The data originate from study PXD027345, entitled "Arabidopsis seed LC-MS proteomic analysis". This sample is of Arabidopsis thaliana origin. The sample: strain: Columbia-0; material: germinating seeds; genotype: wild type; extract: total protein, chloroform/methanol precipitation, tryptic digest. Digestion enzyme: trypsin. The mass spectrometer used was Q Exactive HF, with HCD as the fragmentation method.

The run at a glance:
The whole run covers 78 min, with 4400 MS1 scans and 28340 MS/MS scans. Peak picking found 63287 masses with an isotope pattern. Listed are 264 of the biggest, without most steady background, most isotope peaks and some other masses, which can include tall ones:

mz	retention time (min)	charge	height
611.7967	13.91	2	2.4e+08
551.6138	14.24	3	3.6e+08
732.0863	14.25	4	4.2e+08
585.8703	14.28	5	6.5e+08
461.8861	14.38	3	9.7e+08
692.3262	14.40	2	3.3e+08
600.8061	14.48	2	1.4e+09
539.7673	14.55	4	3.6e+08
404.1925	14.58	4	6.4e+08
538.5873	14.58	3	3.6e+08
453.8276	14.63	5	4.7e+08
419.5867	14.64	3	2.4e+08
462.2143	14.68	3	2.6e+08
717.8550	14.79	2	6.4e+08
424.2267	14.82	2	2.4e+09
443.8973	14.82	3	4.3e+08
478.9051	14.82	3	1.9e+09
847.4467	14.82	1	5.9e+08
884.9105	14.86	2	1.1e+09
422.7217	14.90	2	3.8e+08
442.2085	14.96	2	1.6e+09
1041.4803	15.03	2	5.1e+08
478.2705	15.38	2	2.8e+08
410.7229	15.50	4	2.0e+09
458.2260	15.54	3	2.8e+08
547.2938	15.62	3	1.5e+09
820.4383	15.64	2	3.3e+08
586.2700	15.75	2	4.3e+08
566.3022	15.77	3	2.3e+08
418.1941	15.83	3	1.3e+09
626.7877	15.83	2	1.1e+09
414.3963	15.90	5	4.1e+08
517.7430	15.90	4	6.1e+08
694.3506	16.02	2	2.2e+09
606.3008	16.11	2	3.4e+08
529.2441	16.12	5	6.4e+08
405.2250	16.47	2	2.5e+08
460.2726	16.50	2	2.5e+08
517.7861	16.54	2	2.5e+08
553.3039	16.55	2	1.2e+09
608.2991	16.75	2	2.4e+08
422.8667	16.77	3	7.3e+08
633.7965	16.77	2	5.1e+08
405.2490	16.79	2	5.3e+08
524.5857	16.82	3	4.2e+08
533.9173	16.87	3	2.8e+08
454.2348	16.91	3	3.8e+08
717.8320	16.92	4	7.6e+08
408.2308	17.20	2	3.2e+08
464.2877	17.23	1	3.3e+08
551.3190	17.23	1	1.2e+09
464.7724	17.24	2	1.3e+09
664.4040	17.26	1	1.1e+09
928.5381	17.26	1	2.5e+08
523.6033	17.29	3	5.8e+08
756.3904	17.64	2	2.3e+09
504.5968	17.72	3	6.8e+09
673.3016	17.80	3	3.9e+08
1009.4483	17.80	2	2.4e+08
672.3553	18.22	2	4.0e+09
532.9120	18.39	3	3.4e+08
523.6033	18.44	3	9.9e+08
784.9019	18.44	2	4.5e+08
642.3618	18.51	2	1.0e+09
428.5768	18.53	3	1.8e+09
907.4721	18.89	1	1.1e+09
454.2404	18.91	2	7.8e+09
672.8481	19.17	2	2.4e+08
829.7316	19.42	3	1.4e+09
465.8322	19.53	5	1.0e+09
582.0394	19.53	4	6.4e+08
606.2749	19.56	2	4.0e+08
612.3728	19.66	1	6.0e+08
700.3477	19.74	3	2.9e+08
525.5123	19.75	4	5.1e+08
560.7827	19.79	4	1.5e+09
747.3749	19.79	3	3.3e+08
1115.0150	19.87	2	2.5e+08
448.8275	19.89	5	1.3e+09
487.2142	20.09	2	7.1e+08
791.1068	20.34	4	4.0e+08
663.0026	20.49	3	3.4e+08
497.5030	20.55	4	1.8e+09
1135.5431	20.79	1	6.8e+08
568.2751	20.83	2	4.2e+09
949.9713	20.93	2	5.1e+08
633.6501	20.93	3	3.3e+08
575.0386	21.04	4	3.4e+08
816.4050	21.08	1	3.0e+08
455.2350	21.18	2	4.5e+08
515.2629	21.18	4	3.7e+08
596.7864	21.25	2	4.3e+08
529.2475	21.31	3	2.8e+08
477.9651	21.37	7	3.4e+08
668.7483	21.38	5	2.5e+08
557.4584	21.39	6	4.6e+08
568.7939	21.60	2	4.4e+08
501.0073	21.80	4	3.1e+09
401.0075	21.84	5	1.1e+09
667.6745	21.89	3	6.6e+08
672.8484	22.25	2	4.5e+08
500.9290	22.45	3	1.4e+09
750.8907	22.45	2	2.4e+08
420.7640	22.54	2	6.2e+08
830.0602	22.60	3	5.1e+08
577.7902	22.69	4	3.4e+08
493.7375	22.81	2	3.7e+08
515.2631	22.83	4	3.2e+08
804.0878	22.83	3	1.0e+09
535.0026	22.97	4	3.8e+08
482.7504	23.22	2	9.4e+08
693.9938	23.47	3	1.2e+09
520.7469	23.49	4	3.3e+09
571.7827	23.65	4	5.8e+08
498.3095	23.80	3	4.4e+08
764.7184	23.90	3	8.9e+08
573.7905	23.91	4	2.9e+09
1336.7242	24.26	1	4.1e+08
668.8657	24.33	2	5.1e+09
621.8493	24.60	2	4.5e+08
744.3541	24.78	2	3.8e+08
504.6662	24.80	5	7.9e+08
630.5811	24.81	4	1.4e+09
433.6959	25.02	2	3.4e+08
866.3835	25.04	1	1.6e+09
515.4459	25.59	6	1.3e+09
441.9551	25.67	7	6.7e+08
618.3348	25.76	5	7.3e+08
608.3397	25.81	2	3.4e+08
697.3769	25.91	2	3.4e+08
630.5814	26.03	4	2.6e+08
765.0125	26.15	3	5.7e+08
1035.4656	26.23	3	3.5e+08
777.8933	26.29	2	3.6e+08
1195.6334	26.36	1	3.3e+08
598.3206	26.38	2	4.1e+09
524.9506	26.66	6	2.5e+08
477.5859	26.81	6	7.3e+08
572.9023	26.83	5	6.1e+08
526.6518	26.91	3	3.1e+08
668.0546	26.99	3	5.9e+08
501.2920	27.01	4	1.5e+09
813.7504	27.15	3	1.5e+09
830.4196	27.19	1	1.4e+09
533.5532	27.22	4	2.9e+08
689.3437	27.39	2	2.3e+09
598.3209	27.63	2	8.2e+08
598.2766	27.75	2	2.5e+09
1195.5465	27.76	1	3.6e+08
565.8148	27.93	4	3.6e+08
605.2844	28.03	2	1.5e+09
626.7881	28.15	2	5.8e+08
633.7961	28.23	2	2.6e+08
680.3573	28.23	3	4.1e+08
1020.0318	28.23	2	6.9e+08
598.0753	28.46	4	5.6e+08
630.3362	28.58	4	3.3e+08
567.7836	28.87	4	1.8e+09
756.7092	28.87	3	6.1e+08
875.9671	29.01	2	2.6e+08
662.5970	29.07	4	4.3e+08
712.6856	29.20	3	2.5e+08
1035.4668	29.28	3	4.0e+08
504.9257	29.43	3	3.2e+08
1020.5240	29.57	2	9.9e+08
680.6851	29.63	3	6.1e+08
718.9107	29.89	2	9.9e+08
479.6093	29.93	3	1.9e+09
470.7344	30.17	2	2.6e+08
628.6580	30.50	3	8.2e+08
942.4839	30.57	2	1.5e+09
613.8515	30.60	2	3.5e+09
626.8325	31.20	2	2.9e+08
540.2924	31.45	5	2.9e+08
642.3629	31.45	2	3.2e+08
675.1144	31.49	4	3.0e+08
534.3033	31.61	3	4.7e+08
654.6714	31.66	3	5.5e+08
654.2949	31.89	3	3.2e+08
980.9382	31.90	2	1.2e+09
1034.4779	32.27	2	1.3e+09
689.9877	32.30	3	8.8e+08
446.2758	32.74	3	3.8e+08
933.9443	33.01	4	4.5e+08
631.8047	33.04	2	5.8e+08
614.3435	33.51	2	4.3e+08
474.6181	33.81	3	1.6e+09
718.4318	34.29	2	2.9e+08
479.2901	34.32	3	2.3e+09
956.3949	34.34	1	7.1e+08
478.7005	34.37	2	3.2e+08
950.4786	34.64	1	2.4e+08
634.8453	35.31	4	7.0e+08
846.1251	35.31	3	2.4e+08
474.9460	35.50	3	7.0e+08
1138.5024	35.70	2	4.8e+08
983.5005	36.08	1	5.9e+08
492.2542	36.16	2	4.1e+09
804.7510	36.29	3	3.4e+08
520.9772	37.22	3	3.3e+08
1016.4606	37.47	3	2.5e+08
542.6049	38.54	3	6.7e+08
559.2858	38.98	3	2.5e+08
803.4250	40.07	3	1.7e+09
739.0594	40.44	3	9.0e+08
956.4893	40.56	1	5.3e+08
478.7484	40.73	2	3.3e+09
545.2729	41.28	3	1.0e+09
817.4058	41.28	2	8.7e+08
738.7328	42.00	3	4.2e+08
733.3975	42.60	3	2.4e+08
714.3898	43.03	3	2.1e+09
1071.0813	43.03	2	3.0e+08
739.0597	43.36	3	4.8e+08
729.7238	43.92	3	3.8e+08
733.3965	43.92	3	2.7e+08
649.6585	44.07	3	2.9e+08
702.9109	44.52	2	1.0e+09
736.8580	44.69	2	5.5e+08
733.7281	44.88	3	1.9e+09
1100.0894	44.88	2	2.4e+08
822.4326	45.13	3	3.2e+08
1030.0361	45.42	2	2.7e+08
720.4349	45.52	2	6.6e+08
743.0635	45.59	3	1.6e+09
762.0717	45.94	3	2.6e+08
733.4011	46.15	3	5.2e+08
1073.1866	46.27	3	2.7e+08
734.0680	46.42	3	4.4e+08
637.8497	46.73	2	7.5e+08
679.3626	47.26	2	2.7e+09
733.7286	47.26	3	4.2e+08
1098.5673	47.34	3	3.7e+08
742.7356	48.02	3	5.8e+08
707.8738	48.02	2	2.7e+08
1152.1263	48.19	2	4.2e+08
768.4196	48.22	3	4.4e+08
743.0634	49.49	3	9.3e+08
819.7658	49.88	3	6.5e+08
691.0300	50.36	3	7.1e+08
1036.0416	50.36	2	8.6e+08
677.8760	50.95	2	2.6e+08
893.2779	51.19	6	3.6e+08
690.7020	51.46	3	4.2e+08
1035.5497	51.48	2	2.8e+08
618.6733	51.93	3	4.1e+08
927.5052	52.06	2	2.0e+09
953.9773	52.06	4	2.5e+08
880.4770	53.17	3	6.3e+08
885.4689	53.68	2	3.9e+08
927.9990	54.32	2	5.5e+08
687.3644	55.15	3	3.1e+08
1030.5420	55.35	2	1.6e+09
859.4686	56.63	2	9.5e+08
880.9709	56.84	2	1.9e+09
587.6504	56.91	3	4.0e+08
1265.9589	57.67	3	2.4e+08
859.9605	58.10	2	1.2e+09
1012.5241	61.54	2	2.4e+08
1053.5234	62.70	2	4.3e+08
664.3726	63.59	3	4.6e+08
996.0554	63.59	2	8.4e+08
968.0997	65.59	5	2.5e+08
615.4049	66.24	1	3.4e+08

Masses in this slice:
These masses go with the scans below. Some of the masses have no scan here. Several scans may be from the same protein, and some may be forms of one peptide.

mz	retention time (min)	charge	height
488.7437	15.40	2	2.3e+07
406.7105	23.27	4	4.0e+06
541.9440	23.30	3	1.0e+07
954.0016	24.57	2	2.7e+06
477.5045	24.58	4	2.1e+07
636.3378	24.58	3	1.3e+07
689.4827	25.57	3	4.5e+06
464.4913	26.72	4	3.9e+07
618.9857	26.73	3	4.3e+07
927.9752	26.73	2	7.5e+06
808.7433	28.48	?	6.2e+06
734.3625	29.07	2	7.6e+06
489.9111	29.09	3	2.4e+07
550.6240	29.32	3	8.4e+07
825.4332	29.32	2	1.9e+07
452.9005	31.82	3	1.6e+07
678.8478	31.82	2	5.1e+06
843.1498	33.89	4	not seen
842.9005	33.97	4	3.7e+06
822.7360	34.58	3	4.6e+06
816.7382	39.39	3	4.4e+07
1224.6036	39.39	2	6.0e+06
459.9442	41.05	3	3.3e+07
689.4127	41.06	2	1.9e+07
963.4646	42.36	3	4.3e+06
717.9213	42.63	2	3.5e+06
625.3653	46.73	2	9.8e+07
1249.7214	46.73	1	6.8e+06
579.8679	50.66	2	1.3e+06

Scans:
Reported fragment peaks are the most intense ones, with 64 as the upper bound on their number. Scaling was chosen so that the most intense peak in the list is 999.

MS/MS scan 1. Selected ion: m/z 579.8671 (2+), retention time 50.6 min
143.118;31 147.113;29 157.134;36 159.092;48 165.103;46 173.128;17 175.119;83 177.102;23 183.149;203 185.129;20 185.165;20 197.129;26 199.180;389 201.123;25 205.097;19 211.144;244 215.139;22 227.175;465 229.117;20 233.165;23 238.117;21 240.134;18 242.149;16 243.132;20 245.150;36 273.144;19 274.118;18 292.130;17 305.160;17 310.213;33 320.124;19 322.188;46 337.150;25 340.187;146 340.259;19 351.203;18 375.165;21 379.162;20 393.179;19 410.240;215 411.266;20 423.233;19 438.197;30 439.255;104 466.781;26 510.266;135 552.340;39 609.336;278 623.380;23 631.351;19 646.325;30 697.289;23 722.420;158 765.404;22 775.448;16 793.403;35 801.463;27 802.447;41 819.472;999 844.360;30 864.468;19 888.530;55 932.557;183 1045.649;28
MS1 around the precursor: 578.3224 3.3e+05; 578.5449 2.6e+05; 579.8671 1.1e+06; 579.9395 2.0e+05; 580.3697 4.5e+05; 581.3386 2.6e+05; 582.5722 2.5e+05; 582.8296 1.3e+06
Peak identities:
175.119 → y1
183.149 → internal LP-CO
199.180 → a2
211.144 → internal LP
227.175 → b2
305.160 → y2-NH3
310.213 → internal PLV
322.188 → y2
340.259 → b3
410.240 → y7(2+)
423.233 → y3
466.781 → y8(2+)
510.266 → y4
609.336 → y5
722.420 → y6
801.463 → y7-H2O
802.447 → y7-NH3
819.472 → y7
932.557 → y8
1045.649 → y9
Proposed peptide: LLLPLVSTFR, probability 0.99

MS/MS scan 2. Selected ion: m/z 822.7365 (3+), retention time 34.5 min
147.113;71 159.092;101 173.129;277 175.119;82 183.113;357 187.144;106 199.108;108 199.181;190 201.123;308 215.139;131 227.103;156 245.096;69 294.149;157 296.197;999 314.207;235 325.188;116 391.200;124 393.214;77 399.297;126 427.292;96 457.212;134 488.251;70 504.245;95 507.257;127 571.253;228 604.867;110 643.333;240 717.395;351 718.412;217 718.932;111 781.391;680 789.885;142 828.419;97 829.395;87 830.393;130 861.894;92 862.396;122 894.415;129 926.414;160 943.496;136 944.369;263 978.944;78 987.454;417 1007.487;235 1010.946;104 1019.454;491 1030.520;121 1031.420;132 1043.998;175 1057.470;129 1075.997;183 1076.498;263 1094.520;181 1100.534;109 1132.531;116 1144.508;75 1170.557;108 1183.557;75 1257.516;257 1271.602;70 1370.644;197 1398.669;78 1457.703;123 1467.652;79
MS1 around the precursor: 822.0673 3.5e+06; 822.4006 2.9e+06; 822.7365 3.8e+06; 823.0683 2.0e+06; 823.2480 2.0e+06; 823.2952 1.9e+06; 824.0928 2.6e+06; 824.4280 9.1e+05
Peak identities:
147.113 → y1
159.092 → Imm-W
173.129 → a2
183.113 → b2-H2O
187.144 → internal TL-CO
199.108 → internal PE-CO
201.123 → b2
215.139 → internal TL
227.103 → internal PE
294.149 → y2
296.197 → b3-H2O
314.207 → b3
325.188 → internal PIN
391.200 → y6(2+)
393.214 → y3-CH4SO
399.297 → a4
427.292 → b4
457.212 → y3
488.251 → internal PINY
504.245 → y8(2+)
507.257 → y4-CH4SO
571.253 → y4
717.395 → y6-CH4SO
781.391 → y6
861.894 → y14(2+)
862.396 → y14(2+)+i
894.415 → y15-CH4SO(2+)
926.414 → y15(2+)
987.454 → y16-CH4SO(2+)
1007.487 → y8
1010.946 → y16-NH3(2+)
1019.454 → y16(2+)
1030.520 → y9-CH4SO
1043.998 → y17-CH4SO(2+)
1075.997 → y17(2+)
1076.498 → y17(2+)+i
1094.520 → y9
1100.534 → y18-CH4SO(2+)
1132.531 → y18(2+)
1457.703 → b12
Proposed peptide: VTLIWENRNEDSPEPINYM(ox)K with an M+2 precursor, probability 0.99

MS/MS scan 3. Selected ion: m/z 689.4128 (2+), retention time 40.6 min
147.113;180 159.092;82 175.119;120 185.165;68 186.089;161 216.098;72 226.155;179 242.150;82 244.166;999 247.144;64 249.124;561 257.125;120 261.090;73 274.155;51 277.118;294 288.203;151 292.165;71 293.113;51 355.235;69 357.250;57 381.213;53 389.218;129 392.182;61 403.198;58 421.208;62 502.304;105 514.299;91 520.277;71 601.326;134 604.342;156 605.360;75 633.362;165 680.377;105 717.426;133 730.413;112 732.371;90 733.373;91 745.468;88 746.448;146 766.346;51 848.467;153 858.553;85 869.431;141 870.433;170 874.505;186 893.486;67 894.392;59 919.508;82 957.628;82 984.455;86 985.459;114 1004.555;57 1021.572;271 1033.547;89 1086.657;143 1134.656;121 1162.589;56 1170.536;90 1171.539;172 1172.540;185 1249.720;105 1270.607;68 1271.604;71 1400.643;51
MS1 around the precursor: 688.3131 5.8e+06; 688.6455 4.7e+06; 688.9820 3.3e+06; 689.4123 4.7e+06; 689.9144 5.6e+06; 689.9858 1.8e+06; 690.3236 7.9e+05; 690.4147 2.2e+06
Peak identities:
147.113 → y1
226.155 → y2-H2O
244.166 → y2
274.155 → b2-H2O
292.165 → b2
355.235 → internal ILQ
357.250 → y3
389.218 → internal LQF
392.182 → internal YEV
403.198 → b3-H2O
421.208 → b3
502.304 → internal ILQF
520.277 → b4
633.362 → b5
745.468 → y6
746.448 → b6
858.553 → y7
874.505 → b7
1004.555 → b8-NH3
1021.572 → b8
1086.657 → y9
1134.656 → b9
1249.720 → y10
Proposed peptide: KYEVILQFIPK, probability 0.99
Probably mixed in: FEAGQMEVWDHMSPELR/3 at m/z 687.98, with y1 175.119, b2 277.118, y2 288.203, y4 514.299, y6 732.371, y7 869.431, y8 984.455, y9 1170.536

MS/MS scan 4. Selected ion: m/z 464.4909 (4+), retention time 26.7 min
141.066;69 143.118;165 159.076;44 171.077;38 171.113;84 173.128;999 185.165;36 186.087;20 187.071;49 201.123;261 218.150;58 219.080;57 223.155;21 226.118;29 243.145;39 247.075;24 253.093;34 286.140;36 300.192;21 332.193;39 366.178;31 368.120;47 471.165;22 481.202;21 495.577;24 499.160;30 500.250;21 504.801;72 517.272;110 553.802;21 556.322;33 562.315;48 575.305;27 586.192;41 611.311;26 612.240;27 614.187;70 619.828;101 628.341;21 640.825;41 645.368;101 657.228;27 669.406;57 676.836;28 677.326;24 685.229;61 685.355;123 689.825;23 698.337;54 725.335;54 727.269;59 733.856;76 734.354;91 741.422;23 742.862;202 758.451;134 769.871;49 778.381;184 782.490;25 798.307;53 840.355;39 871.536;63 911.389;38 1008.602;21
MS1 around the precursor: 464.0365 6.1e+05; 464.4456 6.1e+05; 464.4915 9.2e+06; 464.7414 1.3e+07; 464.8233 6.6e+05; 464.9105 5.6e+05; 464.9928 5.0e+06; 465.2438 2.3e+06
Peak identities:
143.118 → internal VA-CO
159.076 → internal AD-CO
171.113 → internal VA
173.128 → a2
186.087 → internal GQ
187.071 → internal AD
201.123 → b2
218.150 → y2
219.080 → internal DM-CO
243.145 → internal NK
247.075 → internal DM
253.093 → internal DH
286.140 → internal VAD
300.192 → b3
332.193 → y3
366.178 → internal DHI
368.120 → internal DDH
481.202 → internal DDHI
495.577 → y13(3+)
499.160 → internal MDDH
500.250 → y5-NH3
504.801 → y9(2+)
517.272 → y5
553.802 → y10-NH3(2+)
562.315 → y10(2+)
611.311 → y11-NH3(2+)
619.828 → y11(2+)
628.341 → y6-NH3
645.368 → y6
676.836 → y12-NH3(2+)
685.355 → y12(2+)
733.856 → y13-H2O(2+)
734.354 → y13-NH3(2+)
741.422 → y7-NH3
742.862 → y13(2+)
758.451 → y7
769.871 → y14-NH3(2+)
778.381 → y14(2+)
871.536 → y8
1008.602 → y9
Proposed peptide: SLVADMDDHILKGQNKA, probability 0.99

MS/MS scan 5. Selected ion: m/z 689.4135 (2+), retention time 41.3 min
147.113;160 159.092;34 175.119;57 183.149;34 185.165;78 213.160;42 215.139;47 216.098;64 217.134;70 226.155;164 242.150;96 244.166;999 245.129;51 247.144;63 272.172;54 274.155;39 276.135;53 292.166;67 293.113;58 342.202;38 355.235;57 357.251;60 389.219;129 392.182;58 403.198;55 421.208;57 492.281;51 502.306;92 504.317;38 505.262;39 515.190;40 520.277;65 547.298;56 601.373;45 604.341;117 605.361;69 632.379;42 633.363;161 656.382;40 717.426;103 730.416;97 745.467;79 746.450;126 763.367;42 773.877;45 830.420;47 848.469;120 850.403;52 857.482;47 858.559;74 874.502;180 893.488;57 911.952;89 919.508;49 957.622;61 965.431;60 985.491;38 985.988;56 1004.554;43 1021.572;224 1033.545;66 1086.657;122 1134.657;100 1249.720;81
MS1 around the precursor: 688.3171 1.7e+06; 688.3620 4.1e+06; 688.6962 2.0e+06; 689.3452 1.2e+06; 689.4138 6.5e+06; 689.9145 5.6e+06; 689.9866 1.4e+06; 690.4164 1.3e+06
Same precursor as scan 3. Recurring here: scan 3's b8, b9, y1, y2, y3, y6, y9 and y10.
Peak identities:
147.113 → y1
185.165 → internal VI-CO
213.160 → internal VI
226.155 → y2-H2O
242.150 → internal LQ
244.166 → y2
274.155 → b2-H2O
276.135 → internal QF
292.166 → b2
293.113 → internal YE
342.202 → internal EVI
355.235 → internal ILQ
357.251 → y3
389.219 → internal LQF
392.182 → internal YEV
403.198 → b3-H2O
421.208 → b3
492.281 → a4
502.306 → internal ILQF
504.317 → y4
505.262 → internal YEVI
520.277 → b4
632.379 → y5
633.363 → b5
745.467 → y6
746.450 → b6
857.482 → b7-NH3
874.502 → b7
957.622 → y8
1004.554 → b8-NH3
1021.572 → b8
1086.657 → y9
1134.657 → b9
1249.720 → y10
Proposed peptide: KYEVILQFIPK, probability 0.99

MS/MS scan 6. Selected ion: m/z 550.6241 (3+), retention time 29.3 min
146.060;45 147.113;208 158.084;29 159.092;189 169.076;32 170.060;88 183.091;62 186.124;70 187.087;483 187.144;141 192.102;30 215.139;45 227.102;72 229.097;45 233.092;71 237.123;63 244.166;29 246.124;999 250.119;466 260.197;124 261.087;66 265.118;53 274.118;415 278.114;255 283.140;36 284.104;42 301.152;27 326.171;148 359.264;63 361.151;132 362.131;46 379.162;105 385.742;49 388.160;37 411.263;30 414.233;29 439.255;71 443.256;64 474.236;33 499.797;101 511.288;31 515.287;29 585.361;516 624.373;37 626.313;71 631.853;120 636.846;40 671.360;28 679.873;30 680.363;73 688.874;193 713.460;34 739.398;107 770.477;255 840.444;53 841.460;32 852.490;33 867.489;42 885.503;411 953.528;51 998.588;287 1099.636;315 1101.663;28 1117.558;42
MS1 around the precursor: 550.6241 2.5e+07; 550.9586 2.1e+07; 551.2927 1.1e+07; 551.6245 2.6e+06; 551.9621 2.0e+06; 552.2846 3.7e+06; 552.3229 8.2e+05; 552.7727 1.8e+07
Peak identities:
147.113 → y1
159.092 → Imm-W
186.124 → internal GK
187.144 → internal TL-CO
215.139 → internal TL
227.102 → internal PE
237.123 → internal YT-CO
246.124 → a2
250.119 → internal NY-CO
260.197 → y2
265.118 → internal YT
274.118 → b2
278.114 → internal NY
301.152 → internal DGK
326.171 → internal PEV
359.264 → y3
361.151 → internal NYT-H2O
379.162 → internal NYT
385.742 → y7(2+)
388.160 → b3
414.233 → internal LDGK
439.255 → internal PEVI
443.256 → y8(2+)
499.797 → y9(2+)
585.361 → y5
631.853 → y11(2+)
679.873 → y12-H2O(2+)
680.363 → y12-NH3(2+)
688.874 → y12(2+)
713.460 → y6
770.477 → y7
867.489 → y8-H2O
885.503 → y8
998.588 → y9
1099.636 → y10
Proposed peptide: SWNYTLDGKPEVIK, probability 0.99

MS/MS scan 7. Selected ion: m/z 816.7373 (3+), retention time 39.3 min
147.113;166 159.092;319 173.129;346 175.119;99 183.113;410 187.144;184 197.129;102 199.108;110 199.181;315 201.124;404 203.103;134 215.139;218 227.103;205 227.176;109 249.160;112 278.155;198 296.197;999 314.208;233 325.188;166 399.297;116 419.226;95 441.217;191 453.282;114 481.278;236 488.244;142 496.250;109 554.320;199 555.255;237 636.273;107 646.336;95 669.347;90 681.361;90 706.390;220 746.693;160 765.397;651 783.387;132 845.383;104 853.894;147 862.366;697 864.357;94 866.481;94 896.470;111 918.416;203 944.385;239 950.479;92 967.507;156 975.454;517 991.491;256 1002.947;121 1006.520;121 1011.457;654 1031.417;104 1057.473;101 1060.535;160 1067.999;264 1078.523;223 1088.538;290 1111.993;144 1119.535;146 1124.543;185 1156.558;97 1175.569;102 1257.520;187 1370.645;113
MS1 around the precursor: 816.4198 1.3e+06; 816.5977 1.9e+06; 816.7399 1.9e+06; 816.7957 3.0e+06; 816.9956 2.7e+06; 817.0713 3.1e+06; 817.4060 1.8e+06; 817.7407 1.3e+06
Peak identities:
147.113 → y1
159.092 → Imm-W
173.129 → a2
183.113 → b2-H2O
187.144 → internal TL-CO
197.129 → internal TL-H2O
199.108 → internal PE-CO
199.181 → internal LI-CO
201.124 → b2
215.139 → internal TL
227.103 → internal PE
227.176 → internal LI
278.155 → y2
296.197 → b3-H2O
314.208 → b3
325.188 → internal PIN
441.217 → y3
496.250 → y8(2+)
555.255 → y4
765.397 → y6
845.383 → y14-NH3(2+)
853.894 → y14(2+)
918.416 → y15(2+)
991.491 → y8
1002.947 → y16-NH3(2+)
1011.457 → y16(2+)
1067.999 → y17(2+)
1078.523 → y9
1124.543 → y18(2+)
Proposed peptide: VTLIWENRNEDSPEPINYMK, probability 0.99

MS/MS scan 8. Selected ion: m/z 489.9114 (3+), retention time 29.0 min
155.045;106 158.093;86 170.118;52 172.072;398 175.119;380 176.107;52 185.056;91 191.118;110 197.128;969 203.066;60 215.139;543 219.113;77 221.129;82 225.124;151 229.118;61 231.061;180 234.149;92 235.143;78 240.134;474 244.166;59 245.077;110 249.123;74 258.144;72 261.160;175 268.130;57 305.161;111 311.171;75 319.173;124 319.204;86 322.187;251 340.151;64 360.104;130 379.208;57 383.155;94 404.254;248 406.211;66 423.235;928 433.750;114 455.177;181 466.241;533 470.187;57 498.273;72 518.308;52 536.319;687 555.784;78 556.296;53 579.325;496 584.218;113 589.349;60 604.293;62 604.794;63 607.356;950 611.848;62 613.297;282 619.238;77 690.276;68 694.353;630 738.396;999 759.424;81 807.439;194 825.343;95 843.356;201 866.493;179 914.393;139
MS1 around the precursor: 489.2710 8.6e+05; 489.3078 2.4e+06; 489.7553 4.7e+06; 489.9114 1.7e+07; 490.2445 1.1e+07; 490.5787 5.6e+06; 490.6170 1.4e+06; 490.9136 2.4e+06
Peak identities:
158.093 → y1-NH3
175.119 → y1
203.066 → internal DD-CO
215.139 → a2
221.129 → internal TF-CO
225.124 → b2-H2O
229.118 → internal ID
231.061 → internal DD
240.134 → internal EK-H2O
245.077 → internal DE
249.123 → internal TF
258.144 → internal EK
305.161 → y2-NH3
322.187 → y2
340.151 → b3-H2O
360.104 → internal DDE
406.211 → y3-NH3
423.235 → y3
433.750 → y7(2+)
455.177 → b4-H2O
498.273 → y8(2+)
518.308 → y4-H2O
536.319 → y4
555.784 → y9(2+)
584.218 → b5-H2O
589.349 → y5-H2O
604.293 → y10-H2O(2+)
604.794 → y10-H2O(2+)+i
607.356 → y5
613.297 → y10(2+)
738.396 → y6
843.356 → b7-H2O
866.493 → y7
914.393 → b8-H2O
Proposed peptide: EIDDEKMALTFR, probability 0.99

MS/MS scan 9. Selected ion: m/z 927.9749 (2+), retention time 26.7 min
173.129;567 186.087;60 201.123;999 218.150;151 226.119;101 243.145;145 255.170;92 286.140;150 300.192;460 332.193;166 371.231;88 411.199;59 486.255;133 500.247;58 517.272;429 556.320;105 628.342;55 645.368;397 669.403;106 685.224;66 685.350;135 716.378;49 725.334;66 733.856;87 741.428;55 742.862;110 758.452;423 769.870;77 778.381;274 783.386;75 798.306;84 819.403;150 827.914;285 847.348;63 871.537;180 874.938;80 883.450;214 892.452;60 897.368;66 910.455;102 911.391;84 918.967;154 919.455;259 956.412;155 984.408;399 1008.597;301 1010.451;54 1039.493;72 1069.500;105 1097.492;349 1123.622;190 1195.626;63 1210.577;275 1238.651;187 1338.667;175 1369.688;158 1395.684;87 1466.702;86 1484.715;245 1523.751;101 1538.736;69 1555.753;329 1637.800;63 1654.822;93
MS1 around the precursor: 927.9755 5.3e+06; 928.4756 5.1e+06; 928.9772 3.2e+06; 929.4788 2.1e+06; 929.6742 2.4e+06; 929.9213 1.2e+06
Same neutral mass as scan 4, in a different charge state and at about the same time. Shared peaks include scan 4's y5, y6, y7, y8, y9, y12(2+), y13(2+) and y14(2+).
Peak identities:
173.129 → a2
186.087 → internal GQ
201.123 → b2
218.150 → y2
243.145 → internal NK
286.140 → internal VAD
300.192 → b3
332.193 → y3
371.231 → b4
486.255 → b5
500.247 → y5-NH3
517.272 → y5
628.342 → y6-NH3
645.368 → y6
685.350 → y12(2+)
733.856 → y13-H2O(2+)
741.428 → y7-NH3
742.862 → y13(2+)
758.452 → y7
769.870 → y14-NH3(2+)
778.381 → y14(2+)
819.403 → b15(2+)
827.914 → y15(2+)
847.348 → b8
871.537 → y8
874.938 → b16-NH3(2+)
883.450 → b16(2+)
918.967 → prec-H2O(2+)
919.455 → prec-NH3(2+)
956.412 → a9
984.408 → b9
1008.597 → y9
1069.500 → a10
1097.492 → b10
1123.622 → y10
1210.577 → b11
1238.651 → y11
1338.667 → b12
1369.688 → y12
1395.684 → b13
1466.702 → y13-H2O
1484.715 → y13
1523.751 → b14
1538.736 → y14-NH3
1555.753 → y14
1637.800 → b15
1654.822 → y15
Proposed peptide: SLVADMDDHILKGQNKA, probability 0.99

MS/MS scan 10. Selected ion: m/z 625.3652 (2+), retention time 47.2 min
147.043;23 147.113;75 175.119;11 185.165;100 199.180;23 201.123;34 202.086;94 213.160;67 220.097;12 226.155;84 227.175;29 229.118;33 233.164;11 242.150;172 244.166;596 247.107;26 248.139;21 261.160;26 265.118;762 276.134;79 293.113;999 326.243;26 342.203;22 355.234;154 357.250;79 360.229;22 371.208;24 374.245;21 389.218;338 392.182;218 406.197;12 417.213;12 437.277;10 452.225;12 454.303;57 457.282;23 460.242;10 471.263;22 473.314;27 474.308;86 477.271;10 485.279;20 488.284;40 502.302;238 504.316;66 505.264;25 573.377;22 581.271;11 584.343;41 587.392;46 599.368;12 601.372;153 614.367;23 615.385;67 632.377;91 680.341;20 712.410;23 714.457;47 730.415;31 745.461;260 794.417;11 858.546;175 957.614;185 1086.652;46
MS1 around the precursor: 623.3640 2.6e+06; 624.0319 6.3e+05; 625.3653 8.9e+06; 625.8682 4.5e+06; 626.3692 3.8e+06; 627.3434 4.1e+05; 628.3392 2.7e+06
Against scan 3, the neutral mass is about 128.10 Da lighter. The peaks in common include scan 3's y1, y2, y3, y6, y7 and y9. Moved by the same mass: that scan's b3 to 293.113 (b2 here), b4 to 392.182 (b3 here), b5 to 505.264 (b4 here).
Peak identities:
147.113 → y1
185.165 → internal VI-CO
199.180 → internal IL-CO
201.123 → internal EV-CO
213.160 → internal VI
226.155 → y2-H2O
227.175 → internal IL
229.118 → internal EV
233.164 → internal FI-CO
242.150 → internal LQ
244.166 → y2
248.139 → internal QF-CO
261.160 → internal FI
265.118 → a2
276.134 → internal QF
293.113 → b2
326.243 → internal VIL
342.203 → internal EVI
355.234 → internal ILQ
357.250 → y3
389.218 → internal LQF
392.182 → b3
454.303 → internal VILQ
477.271 → a4
502.302 → internal ILQF
504.316 → y4
505.264 → b4
632.377 → y5
745.461 → y6
858.546 → y7
957.614 → y8
1086.652 → y9
Proposed peptide: YEVILQFIPK, probability 0.99

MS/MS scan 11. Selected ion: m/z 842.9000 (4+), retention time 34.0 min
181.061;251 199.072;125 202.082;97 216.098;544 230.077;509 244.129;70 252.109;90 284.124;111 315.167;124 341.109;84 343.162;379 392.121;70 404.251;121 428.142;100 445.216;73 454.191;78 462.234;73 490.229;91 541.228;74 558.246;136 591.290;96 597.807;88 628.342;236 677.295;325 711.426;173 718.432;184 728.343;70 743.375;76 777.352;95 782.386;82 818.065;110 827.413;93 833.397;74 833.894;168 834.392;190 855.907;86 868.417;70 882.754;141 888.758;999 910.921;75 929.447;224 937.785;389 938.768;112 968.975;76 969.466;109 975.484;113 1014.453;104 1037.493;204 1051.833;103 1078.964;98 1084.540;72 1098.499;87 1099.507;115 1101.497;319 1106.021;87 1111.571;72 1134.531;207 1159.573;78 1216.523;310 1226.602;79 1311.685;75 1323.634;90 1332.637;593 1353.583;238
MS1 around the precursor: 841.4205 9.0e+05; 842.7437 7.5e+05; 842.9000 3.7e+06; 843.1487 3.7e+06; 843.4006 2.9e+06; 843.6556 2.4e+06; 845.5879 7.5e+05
Peak identities:
199.072 → b2-NH3
202.082 → internal N(deam)N-CO
216.098 → b2
230.077 → internal N(deam)N
284.124 → internal PDA
343.162 → internal N(deam)NL
404.251 → y4
428.142 → b4-NH3
490.229 → internal N(deam)NLF
541.228 → b5-NH3
591.290 → internal PDAIGH
628.342 → y6
677.295 → y12(2+)
743.375 → y7
777.352 → y14(2+)
818.065 → y23(3+)
888.758 → y25(3+)
910.921 → y17-NH3(2+)
929.447 → y8
937.785 → y26(3+)
975.484 → y27(3+)
1037.493 → y19(2+)
1051.833 → y29(3+)
1101.497 → y10
1106.021 → y20(2+)
1216.523 → y11
1226.602 → y23(2+)
1323.634 → y25-H2O(2+)
1332.637 → y25(2+)
1353.583 → y12
Proposed peptide: SQN(deam)NLFPDAIGHHVQGVTVHDGDWDSHGSIK, probability 0.65; else SQNN(deam)LFPDAIGHHVQGVTVHDGDWDSHGSIK, probability 0.35

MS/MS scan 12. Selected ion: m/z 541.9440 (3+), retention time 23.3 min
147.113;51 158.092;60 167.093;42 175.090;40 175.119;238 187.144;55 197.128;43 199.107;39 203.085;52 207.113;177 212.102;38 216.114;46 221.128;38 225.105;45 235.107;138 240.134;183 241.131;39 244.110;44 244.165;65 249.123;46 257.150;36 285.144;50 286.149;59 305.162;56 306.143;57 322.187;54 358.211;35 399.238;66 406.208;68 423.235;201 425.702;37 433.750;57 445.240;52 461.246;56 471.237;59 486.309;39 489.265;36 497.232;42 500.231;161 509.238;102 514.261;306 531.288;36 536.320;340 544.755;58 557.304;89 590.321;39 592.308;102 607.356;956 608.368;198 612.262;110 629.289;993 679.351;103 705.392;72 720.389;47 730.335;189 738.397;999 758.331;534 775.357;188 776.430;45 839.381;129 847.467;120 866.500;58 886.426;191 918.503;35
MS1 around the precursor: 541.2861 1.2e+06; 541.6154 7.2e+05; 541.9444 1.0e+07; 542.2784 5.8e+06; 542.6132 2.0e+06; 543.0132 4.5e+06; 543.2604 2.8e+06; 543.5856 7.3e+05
Against scan 8, this peptide measures about 156.10 Da heavier. Shared peaks include scan 8's y1, y2, y3, y4, y5, y6, y7 and y7(2+).
Peak identities:
158.092 → y1-NH3
175.090 → internal MA-CO
175.119 → y1
203.085 → internal MA
249.123 → b4-NH3(2+)
286.149 → b2
305.162 → y2-NH3
306.143 → b5-H2O(2+)
322.187 → y2
399.238 → b3
406.208 → y3-NH3
423.235 → y3
433.750 → y7(2+)
489.265 → y8-H2O(2+)
497.232 → b4-NH3
500.231 → b8-H2O(2+)
509.238 → b8(2+)
514.261 → b4
536.320 → y4
544.755 → b9(2+)
607.356 → y5
612.262 → b5-NH3
629.289 → b5
720.389 → y6-H2O
730.335 → a6
738.397 → y6
758.331 → b6
866.500 → y7
886.426 → b7
Proposed peptide: REIDDEKMALTFR, probability 0.99

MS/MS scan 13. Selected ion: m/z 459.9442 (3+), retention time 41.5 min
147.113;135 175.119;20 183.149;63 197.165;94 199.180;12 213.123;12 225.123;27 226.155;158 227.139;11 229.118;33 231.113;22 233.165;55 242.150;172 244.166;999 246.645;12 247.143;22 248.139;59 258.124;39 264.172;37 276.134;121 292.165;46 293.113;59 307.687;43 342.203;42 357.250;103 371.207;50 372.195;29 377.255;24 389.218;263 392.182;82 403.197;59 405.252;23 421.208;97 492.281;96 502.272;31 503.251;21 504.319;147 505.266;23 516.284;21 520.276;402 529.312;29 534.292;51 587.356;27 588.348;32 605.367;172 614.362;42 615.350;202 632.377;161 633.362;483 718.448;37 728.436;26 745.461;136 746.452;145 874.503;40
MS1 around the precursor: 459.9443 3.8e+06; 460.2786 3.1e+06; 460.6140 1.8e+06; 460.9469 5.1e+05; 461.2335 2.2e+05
Same neutral mass as scan 3, in a different charge state. Shared peaks include that scan's b4, b5, b6, b7, y1, y2, y3 and y6.
Peak identities:
147.113 → y1
226.155 → y2-H2O
227.139 → y2-NH3
229.118 → internal EV
242.150 → internal LQ
244.166 → y2
248.139 → internal QF-CO
264.172 → a2
276.134 → internal QF
292.165 → b2
293.113 → internal YE
342.203 → internal EVI
357.250 → y3
389.218 → internal LQF
392.182 → internal YEV
403.197 → b3-H2O
421.208 → b3
492.281 → a4
503.251 → b4-NH3
504.319 → y4
505.266 → internal YEVI
520.276 → b4
605.367 → a5
615.350 → b5-H2O
632.377 → y5
633.362 → b5
718.448 → a6
728.436 → b6-H2O
745.461 → y6
746.452 → b6
874.503 → b7
Proposed peptide: KYEVILQFIPK, probability 0.99

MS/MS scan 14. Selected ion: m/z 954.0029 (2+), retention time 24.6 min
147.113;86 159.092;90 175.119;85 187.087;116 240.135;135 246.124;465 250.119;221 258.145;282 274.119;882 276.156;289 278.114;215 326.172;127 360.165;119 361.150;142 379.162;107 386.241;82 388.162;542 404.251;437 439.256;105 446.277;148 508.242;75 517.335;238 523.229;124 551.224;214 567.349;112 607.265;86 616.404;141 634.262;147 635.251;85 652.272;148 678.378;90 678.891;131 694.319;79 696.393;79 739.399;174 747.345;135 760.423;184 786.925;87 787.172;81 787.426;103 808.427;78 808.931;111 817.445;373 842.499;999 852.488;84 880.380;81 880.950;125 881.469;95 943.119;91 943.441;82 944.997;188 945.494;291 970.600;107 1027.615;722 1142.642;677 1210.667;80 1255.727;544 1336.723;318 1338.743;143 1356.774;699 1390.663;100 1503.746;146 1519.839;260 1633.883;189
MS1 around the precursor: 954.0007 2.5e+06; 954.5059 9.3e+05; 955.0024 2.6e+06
Compared with scan 6, this peptide measures about 257.14 Da heavier. Shared peaks include scan 6's b2, b3 and y1. Shifted by that mass: scan 6's y2 to 517.335 (y4 here), y3 to 616.404 (y5 here), y5 to 842.499 (y7 here), y6 to 970.600 (y8 here), y7 to 1027.615 (y9 here).
Peak identities:
147.113 → y1
159.092 → Imm-W
246.124 → a2
250.119 → internal NY-CO
258.145 → y2-H2O
274.119 → b2
276.156 → y2
278.114 → internal NY
326.172 → internal PEV
360.165 → a3
361.150 → internal NYT-H2O
379.162 → internal NYT
386.241 → y3-H2O
388.162 → b3
404.251 → y3
439.256 → internal PEVI
517.335 → y4
523.229 → a4
551.224 → b4
567.349 → internal PEVIK
616.404 → y5
634.262 → b5-H2O
635.251 → b5-NH3
652.272 → b5
678.891 → y12(2+)
696.393 → internal PEVIKE
747.345 → b6-H2O
760.423 → y13(2+)
808.931 → y14-NH3(2+)
817.445 → y14(2+)
842.499 → y7
880.380 → b7
880.950 → b15(2+)
944.997 → prec-H2O(2+)
945.494 → prec-NH3(2+)
970.600 → y8
1027.615 → y9
1142.642 → y10
1255.727 → y11
1356.774 → y12
1390.663 → b12
1503.746 → b13
1519.839 → y13
1633.883 → y14
Proposed peptide: SWNYTLDGKPEVIKEK, probability 0.99

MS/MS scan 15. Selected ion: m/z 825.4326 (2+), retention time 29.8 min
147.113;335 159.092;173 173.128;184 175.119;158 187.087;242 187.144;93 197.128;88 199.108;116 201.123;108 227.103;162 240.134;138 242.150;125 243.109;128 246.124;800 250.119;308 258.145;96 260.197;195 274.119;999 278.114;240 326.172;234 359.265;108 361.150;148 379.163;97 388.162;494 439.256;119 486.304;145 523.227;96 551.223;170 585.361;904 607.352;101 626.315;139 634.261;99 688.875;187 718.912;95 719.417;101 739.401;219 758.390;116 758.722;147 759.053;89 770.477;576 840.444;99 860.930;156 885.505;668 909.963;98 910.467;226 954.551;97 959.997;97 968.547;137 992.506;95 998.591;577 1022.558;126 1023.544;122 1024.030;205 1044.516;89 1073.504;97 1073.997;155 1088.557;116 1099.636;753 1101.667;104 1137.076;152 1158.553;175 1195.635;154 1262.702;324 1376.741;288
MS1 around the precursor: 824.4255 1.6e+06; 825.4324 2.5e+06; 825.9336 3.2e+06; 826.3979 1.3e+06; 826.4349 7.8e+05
Same neutral mass as scan 6, in a different charge state. Shared peaks include scan 6's y2, y3, y5, y7, y8, y9, y10 and y12(2+).
Peak identities:
147.113 → y1
159.092 → Imm-W
199.108 → internal PE-CO
227.103 → internal PE
246.124 → a2
250.119 → internal NY-CO
260.197 → y2
274.119 → b2
278.114 → internal NY
326.172 → internal PEV
359.265 → y3
361.150 → internal NYT-H2O
379.163 → internal NYT
388.162 → b3
439.256 → internal PEVI
523.227 → a4
551.223 → b4
585.361 → y5
634.261 → b5-H2O
688.875 → y12(2+)
770.477 → y7
885.505 → y8
998.591 → y9
1099.636 → y10
1262.702 → y11
1376.741 → y12
Proposed peptide: SWNYTLDGKPEVIK, probability 0.99

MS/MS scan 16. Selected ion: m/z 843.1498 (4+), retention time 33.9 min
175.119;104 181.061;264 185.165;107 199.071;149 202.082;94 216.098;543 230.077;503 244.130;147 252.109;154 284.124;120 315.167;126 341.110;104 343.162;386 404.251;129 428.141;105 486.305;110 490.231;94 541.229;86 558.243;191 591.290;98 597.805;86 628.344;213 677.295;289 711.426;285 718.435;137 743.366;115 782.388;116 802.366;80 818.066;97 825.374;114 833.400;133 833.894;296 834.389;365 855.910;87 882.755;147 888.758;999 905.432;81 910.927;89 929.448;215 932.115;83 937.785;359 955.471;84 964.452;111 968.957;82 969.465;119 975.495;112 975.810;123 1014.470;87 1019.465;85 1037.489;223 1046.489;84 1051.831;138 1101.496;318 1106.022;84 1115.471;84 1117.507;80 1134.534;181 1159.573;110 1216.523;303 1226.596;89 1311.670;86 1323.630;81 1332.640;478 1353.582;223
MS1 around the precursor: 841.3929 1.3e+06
Peak identities:
199.071 → b2-NH3
202.082 → internal N(deam)N-CO
216.098 → b2
230.077 → internal N(deam)N
284.124 → internal PDA
343.162 → internal N(deam)NL
404.251 → y4
428.141 → b4-NH3
490.231 → internal N(deam)NLF
541.229 → b5-NH3
558.243 → b5
591.290 → internal PDAIGH
628.344 → y6
677.295 → y12(2+)
743.366 → y7
802.366 → b7
818.066 → y23(3+)
888.758 → y25(3+)
910.927 → y17-NH3(2+)
929.448 → y8
937.785 → y26(3+)
968.957 → y18(2+)
969.465 → y18(2+)+i
1037.489 → y19(2+)
1051.831 → y29(3+)
1101.496 → y10
1106.022 → y20(2+)
1134.534 → b21(2+)
1216.523 → y11
1226.596 → y23(2+)
1323.630 → y25-H2O(2+)
1332.640 → y25(2+)
1353.582 → y12
Proposed peptide: SQN(deam)NLFPDAIGHHVQGVTVHDGDWDSHGSIK with an M+1 precursor, probability 0.55; else SQNN(deam)LFPDAIGHHVQGVTVHDGDWDSHGSIK with an M+1 precursor, probability 0.30

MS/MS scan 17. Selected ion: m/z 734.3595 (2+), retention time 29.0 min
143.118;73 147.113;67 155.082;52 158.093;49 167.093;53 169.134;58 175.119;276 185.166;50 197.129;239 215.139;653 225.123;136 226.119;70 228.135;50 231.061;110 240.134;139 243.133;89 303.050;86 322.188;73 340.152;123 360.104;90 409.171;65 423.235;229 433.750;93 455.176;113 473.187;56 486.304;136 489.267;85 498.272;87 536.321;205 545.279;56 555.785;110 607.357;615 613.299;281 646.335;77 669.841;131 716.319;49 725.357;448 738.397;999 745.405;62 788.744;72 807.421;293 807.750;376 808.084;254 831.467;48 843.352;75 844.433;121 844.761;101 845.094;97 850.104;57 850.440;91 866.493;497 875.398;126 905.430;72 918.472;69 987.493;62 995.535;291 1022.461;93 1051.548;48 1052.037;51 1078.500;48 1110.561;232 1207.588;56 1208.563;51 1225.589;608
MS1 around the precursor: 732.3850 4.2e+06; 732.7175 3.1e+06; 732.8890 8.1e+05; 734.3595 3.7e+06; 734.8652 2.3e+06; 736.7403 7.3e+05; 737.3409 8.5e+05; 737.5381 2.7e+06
The same neutral mass as scan 8, in a different charge state and at about the same time. The peaks in common include that scan's y4, y5, y6, y7, y7(2+), y8(2+), y9(2+) and y10(2+).
Peak identities:
158.093 → y1-NH3
175.119 → y1
215.139 → a2
225.123 → b2-H2O
231.061 → internal DD
243.133 → b2
322.188 → y2
340.152 → b3-H2O
360.104 → internal DDE
423.235 → y3
433.750 → y7(2+)
455.176 → b4-H2O
473.187 → b4
489.267 → y8-H2O(2+)
498.272 → y8(2+)
536.321 → y4
555.785 → y9(2+)
607.357 → y5
613.299 → y10(2+)
669.841 → y11(2+)
725.357 → prec-H2O(2+)
738.397 → y6
843.352 → b7-H2O
866.493 → y7
995.535 → y8
1110.561 → y9
1207.588 → y10-H2O
1208.563 → y10-NH3
1225.589 → y10
Proposed peptide: EIDDEKMALTFR, probability 0.99

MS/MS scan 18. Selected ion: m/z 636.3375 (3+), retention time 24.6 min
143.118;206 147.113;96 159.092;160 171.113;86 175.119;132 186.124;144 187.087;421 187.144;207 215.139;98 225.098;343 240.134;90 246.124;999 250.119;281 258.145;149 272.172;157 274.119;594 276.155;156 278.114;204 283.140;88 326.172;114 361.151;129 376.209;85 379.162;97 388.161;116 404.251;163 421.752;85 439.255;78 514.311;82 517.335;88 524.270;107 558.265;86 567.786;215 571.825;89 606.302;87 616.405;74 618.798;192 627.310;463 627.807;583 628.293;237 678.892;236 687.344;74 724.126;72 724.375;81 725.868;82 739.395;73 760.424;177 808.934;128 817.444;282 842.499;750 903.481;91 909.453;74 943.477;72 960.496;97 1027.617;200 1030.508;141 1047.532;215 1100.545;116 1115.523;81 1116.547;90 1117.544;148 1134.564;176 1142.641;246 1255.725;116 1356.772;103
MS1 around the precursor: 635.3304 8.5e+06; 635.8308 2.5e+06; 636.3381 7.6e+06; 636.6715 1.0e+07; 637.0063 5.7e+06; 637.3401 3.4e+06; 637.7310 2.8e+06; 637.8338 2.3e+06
Same neutral mass as scan 14, at another charge and at about the same time. Shared peaks include that scan's y7, y9, y10, y11, y12, y12(2+), y13(2+) and y14(2+).
Peak identities:
147.113 → y1
159.092 → Imm-W
186.124 → internal GK
187.144 → internal TL-CO
215.139 → internal TL
246.124 → a2
250.119 → internal NY-CO
258.145 → y2-H2O
274.119 → b2
276.155 → y2
278.114 → internal NY
326.172 → internal PEV
361.151 → internal NYT-H2O
379.162 → internal NYT
388.161 → b3
404.251 → y3
421.752 → y7(2+)
439.255 → internal PEVI
514.311 → y9(2+)
517.335 → y4
571.825 → y10(2+)
616.405 → y5
678.892 → y12(2+)
760.424 → y13(2+)
808.934 → y14-NH3(2+)
817.444 → y14(2+)
842.499 → y7
1027.617 → y9
1142.641 → y10
1255.725 → y11
1356.772 → y12
Proposed peptide: SWNYTLDGKPEVIKEK, probability 0.99

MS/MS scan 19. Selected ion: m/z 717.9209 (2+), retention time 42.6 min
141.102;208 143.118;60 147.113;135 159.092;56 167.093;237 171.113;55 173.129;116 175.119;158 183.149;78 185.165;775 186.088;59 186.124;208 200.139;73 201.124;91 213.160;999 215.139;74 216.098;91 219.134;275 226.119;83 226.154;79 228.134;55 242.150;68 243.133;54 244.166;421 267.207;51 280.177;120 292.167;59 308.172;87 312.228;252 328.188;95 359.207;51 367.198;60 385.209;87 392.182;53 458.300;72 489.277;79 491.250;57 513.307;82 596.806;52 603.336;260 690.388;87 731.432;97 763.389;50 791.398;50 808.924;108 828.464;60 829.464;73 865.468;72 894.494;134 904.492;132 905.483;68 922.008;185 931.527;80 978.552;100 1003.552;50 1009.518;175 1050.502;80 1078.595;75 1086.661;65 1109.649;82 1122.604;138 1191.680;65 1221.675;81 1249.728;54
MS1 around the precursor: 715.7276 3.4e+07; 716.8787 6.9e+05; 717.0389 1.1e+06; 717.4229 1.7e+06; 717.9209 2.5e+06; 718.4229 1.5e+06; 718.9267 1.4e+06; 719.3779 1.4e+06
Peak identities:
147.113 → y1
226.154 → y2-H2O
244.166 → y2
690.388 → b5
931.527 → b7
1078.595 → b8
1086.661 → y9
1191.680 → b9
1249.728 → y10
Proposed peptide: K(cam)YEVILQFIPK, probability 0.40; else VLVIDYKPTSVSL with an M+1 precursor, probability 0.30

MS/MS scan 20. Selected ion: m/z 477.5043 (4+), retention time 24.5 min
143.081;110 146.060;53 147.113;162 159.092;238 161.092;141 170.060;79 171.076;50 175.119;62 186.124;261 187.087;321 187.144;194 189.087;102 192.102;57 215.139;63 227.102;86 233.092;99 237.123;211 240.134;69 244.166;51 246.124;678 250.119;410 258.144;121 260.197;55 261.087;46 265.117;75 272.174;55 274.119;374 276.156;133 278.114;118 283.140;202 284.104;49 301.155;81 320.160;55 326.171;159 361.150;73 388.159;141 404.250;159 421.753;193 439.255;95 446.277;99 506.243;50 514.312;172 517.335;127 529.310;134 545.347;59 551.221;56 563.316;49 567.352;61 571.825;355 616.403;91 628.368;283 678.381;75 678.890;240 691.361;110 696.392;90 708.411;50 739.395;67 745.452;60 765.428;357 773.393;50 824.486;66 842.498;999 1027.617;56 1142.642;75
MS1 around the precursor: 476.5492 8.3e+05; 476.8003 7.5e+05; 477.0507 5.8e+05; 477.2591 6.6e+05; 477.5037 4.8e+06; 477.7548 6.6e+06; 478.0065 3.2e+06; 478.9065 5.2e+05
The same neutral mass as scan 18, at another charge and at about the same time. Recurring here: that scan's y5, y7, y7(2+), y9, y9(2+), y10, y10(2+) and y12(2+).
Peak identities:
147.113 → y1
159.092 → Imm-W
186.124 → internal GK
187.144 → internal TL-CO
215.139 → internal TL
227.102 → internal PE
237.123 → internal YT-CO
246.124 → a2
250.119 → internal NY-CO
258.144 → y2-H2O
265.117 → internal YT
274.119 → b2
276.156 → y2
278.114 → internal NY
326.171 → internal PEV
388.159 → b3
404.250 → y3
421.753 → y7(2+)
439.255 → internal PEVI
514.312 → y9(2+)
517.335 → y4
551.221 → b4
563.316 → y10-NH3(2+)
567.352 → internal PEVIK
571.825 → y10(2+)
616.403 → y5
628.368 → y11(2+)
678.890 → y12(2+)
696.392 → internal PEVIKE
745.452 → y6
824.486 → y7-H2O
842.498 → y7
1027.617 → y9
1142.642 → y10
Proposed peptide: SWNYTLDGKPEVIKEK, probability 0.99

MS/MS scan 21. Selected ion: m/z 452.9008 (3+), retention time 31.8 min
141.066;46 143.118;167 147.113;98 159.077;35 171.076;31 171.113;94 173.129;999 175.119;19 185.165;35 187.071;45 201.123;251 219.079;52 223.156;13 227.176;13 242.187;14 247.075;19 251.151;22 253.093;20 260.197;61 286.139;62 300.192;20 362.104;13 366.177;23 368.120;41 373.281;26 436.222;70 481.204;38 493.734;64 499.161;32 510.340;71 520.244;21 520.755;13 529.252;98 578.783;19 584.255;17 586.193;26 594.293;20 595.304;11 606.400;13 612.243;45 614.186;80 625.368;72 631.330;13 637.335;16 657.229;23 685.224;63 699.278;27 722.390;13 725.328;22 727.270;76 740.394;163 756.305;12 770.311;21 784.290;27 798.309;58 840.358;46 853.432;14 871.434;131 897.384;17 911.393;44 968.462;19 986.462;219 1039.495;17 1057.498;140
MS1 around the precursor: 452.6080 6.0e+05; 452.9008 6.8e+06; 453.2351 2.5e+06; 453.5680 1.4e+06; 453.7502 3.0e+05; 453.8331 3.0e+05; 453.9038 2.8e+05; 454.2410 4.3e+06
Compared with scan 4, this peptide measures about 498.25 Da lighter. Recurring here: scan 4's b2 and b3. Moved by the same mass, divided by the ion's charge: scan 4's y6 to 147.113 (y1 here), y7 to 260.197 (y2 here), y8 to 373.281 (y3 here), y9 to 510.340 (y4 here), y12(2+) to 436.222 (y7(2+) here).
Peak identities:
143.118 → internal VA-CO
147.113 → y1
159.077 → internal AD-CO
171.113 → internal VA
173.129 → a2
187.071 → internal AD
201.123 → b2
219.079 → internal DM-CO
223.156 → internal HI-CO
227.176 → internal IL
242.187 → y2-H2O
247.075 → internal DM
251.151 → internal HI
253.093 → internal DH
260.197 → y2
286.139 → internal VAD
300.192 → b3
362.104 → internal DMD
366.177 → internal DHI
368.120 → internal DDH
373.281 → y3
436.222 → y7(2+)
481.204 → internal DDHI
493.734 → y8(2+)
499.161 → internal MDDH
510.340 → y4
520.244 → y9-H2O(2+)
529.252 → y9(2+)
578.783 → y10(2+)
625.368 → y5
722.390 → y6-H2O
740.394 → y6
853.432 → y7-H2O
871.434 → y7
986.462 → y8
1039.495 → y9-H2O
1057.498 → y9
Proposed peptide: SLVADMDDHILK, probability 0.99

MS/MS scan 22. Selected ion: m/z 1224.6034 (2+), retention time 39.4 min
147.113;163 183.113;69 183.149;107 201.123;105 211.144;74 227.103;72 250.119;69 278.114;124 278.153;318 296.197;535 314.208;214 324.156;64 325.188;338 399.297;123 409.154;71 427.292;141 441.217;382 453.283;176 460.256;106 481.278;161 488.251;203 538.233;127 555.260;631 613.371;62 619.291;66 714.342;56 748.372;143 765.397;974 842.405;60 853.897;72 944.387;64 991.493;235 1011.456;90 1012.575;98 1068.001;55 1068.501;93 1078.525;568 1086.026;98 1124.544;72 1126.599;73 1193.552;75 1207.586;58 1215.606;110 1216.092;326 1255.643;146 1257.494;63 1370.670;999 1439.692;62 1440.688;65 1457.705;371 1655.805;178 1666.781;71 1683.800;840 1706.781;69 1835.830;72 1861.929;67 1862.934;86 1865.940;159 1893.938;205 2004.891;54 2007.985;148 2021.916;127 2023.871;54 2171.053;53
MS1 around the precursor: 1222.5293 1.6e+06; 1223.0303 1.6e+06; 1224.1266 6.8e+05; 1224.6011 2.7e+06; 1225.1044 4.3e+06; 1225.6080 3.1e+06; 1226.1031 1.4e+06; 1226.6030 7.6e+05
Same neutral mass as scan 7, at another charge and at about the same time. Shared peaks include that scan's y4, y6, y8, y9, y14(2+), y16(2+), y17(2+) and y18(2+).
Peak identities:
147.113 → y1
183.113 → b2-H2O
183.149 → internal PI-CO
201.123 → b2
211.144 → internal PI
227.103 → internal PE
250.119 → internal NY-CO
278.114 → internal NY
278.153 → y2
296.197 → b3-H2O
314.208 → b3
324.156 → internal PEP
325.188 → internal PIN
399.297 → a4
409.154 → internal NYM
427.292 → b4
441.217 → y3
488.251 → internal PINY
538.233 → y4-NH3
555.260 → y4
613.371 → b5
619.291 → internal PINYM
714.342 → internal PEPINY
748.372 → y6-NH3
765.397 → y6
842.405 → b14(2+)
853.897 → y14(2+)
991.493 → y8
1011.456 → y16(2+)
1068.001 → y17(2+)
1068.501 → y17(2+)+i
1078.525 → y9
1086.026 → b18(2+)
1124.544 → y18(2+)
1126.599 → b9
1193.552 → y10
1216.092 → prec-NH3(2+)
1255.643 → b10
1370.670 → b11
1439.692 → b12-H2O
1440.688 → b12-NH3
1457.705 → b12
1655.805 → a14
1666.781 → b14-NH3
1683.800 → b14
1706.781 → y14
1835.830 → y15
1865.940 → a16
1893.938 → b16
2004.891 → y16-NH3
2007.985 → b17
2021.916 → y16
2171.053 → b18
Proposed peptide: VTLIWENRNEDSPEPINYMK, probability 0.99

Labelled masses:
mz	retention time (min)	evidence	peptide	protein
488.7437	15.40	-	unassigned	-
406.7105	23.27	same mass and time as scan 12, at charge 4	REIDDEKMALTFR	F10B6.35 (Q9LQT7)
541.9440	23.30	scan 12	REIDDEKMALTFR	F10B6.35 (Q9LQT7)
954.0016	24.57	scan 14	SWNYTLDGKPEVIKEK	F10B6.35 (Q9LQT7)
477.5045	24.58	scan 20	SWNYTLDGKPEVIKEK	F10B6.35 (Q9LQT7)
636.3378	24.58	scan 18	SWNYTLDGKPEVIKEK	F10B6.35 (Q9LQT7)
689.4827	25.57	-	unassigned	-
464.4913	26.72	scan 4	SLVADMDDHILKGQNKA	F10B6.35 (Q9LQT7)
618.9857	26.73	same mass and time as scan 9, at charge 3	SLVADMDDHILKGQNKA	F10B6.35 (Q9LQT7)
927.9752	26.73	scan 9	SLVADMDDHILKGQNKA	F10B6.35 (Q9LQT7)
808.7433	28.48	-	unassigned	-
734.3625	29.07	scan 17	EIDDEKMALTFR	F10B6.35 (Q9LQT7)
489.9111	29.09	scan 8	EIDDEKMALTFR	F10B6.35 (Q9LQT7)
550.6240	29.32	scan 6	SWNYTLDGKPEVIK	F10B6.35 (Q9LQT7)
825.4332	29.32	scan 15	SWNYTLDGKPEVIK	F10B6.35 (Q9LQT7)
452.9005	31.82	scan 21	SLVADMDDHILK	F10B6.35 (Q9LQT7)
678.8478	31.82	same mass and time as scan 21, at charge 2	SLVADMDDHILK	F10B6.35 (Q9LQT7)
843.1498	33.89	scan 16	SQN(deam)NLFPDAIGHHVQGVTVHDGDWDSHGSIK with an M+1 precursor (uncertain)	F10B6.35 (Q9LQT7)
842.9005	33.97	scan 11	SQN(deam)NLFPDAIGHHVQGVTVHDGDWDSHGSIK (site uncertain)	F10B6.35 (Q9LQT7)
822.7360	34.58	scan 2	VTLIWENRNEDSPEPINYM(ox)K with an M+2 precursor	F10B6.35 (Q9LQT7)
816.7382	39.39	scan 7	VTLIWENRNEDSPEPINYMK	F10B6.35 (Q9LQT7)
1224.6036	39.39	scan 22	VTLIWENRNEDSPEPINYMK	F10B6.35 (Q9LQT7)
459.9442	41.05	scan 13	KYEVILQFIPK	F10B6.35 (Q9LQT7)
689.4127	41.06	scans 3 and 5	KYEVILQFIPK	F10B6.35 (Q9LQT7)
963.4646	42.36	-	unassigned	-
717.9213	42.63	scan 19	K(cam)YEVILQFIPK (only a guess)	F10B6.35 (Q9LQT7), if the peptide is right
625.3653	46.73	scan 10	YEVILQFIPK	F10B6.35 (Q9LQT7)
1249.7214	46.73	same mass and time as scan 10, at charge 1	YEVILQFIPK	F10B6.35 (Q9LQT7)
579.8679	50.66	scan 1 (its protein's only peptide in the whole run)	LLLPLVSTFR	ANN2 (rests on one peptide)

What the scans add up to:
- Scans 2, 3, 4, 5, 6, 7, 8, 9, 10, 11, 12, 13, 14, 15, 16, 17, 18, 20, 21 and 22: 10 peptides of F10B6.35 (Q9LQT7). These scans cover residues 432-491, 503-513, 522-541 and 545-561 of its 561 residues. Scan 19 may belong here too.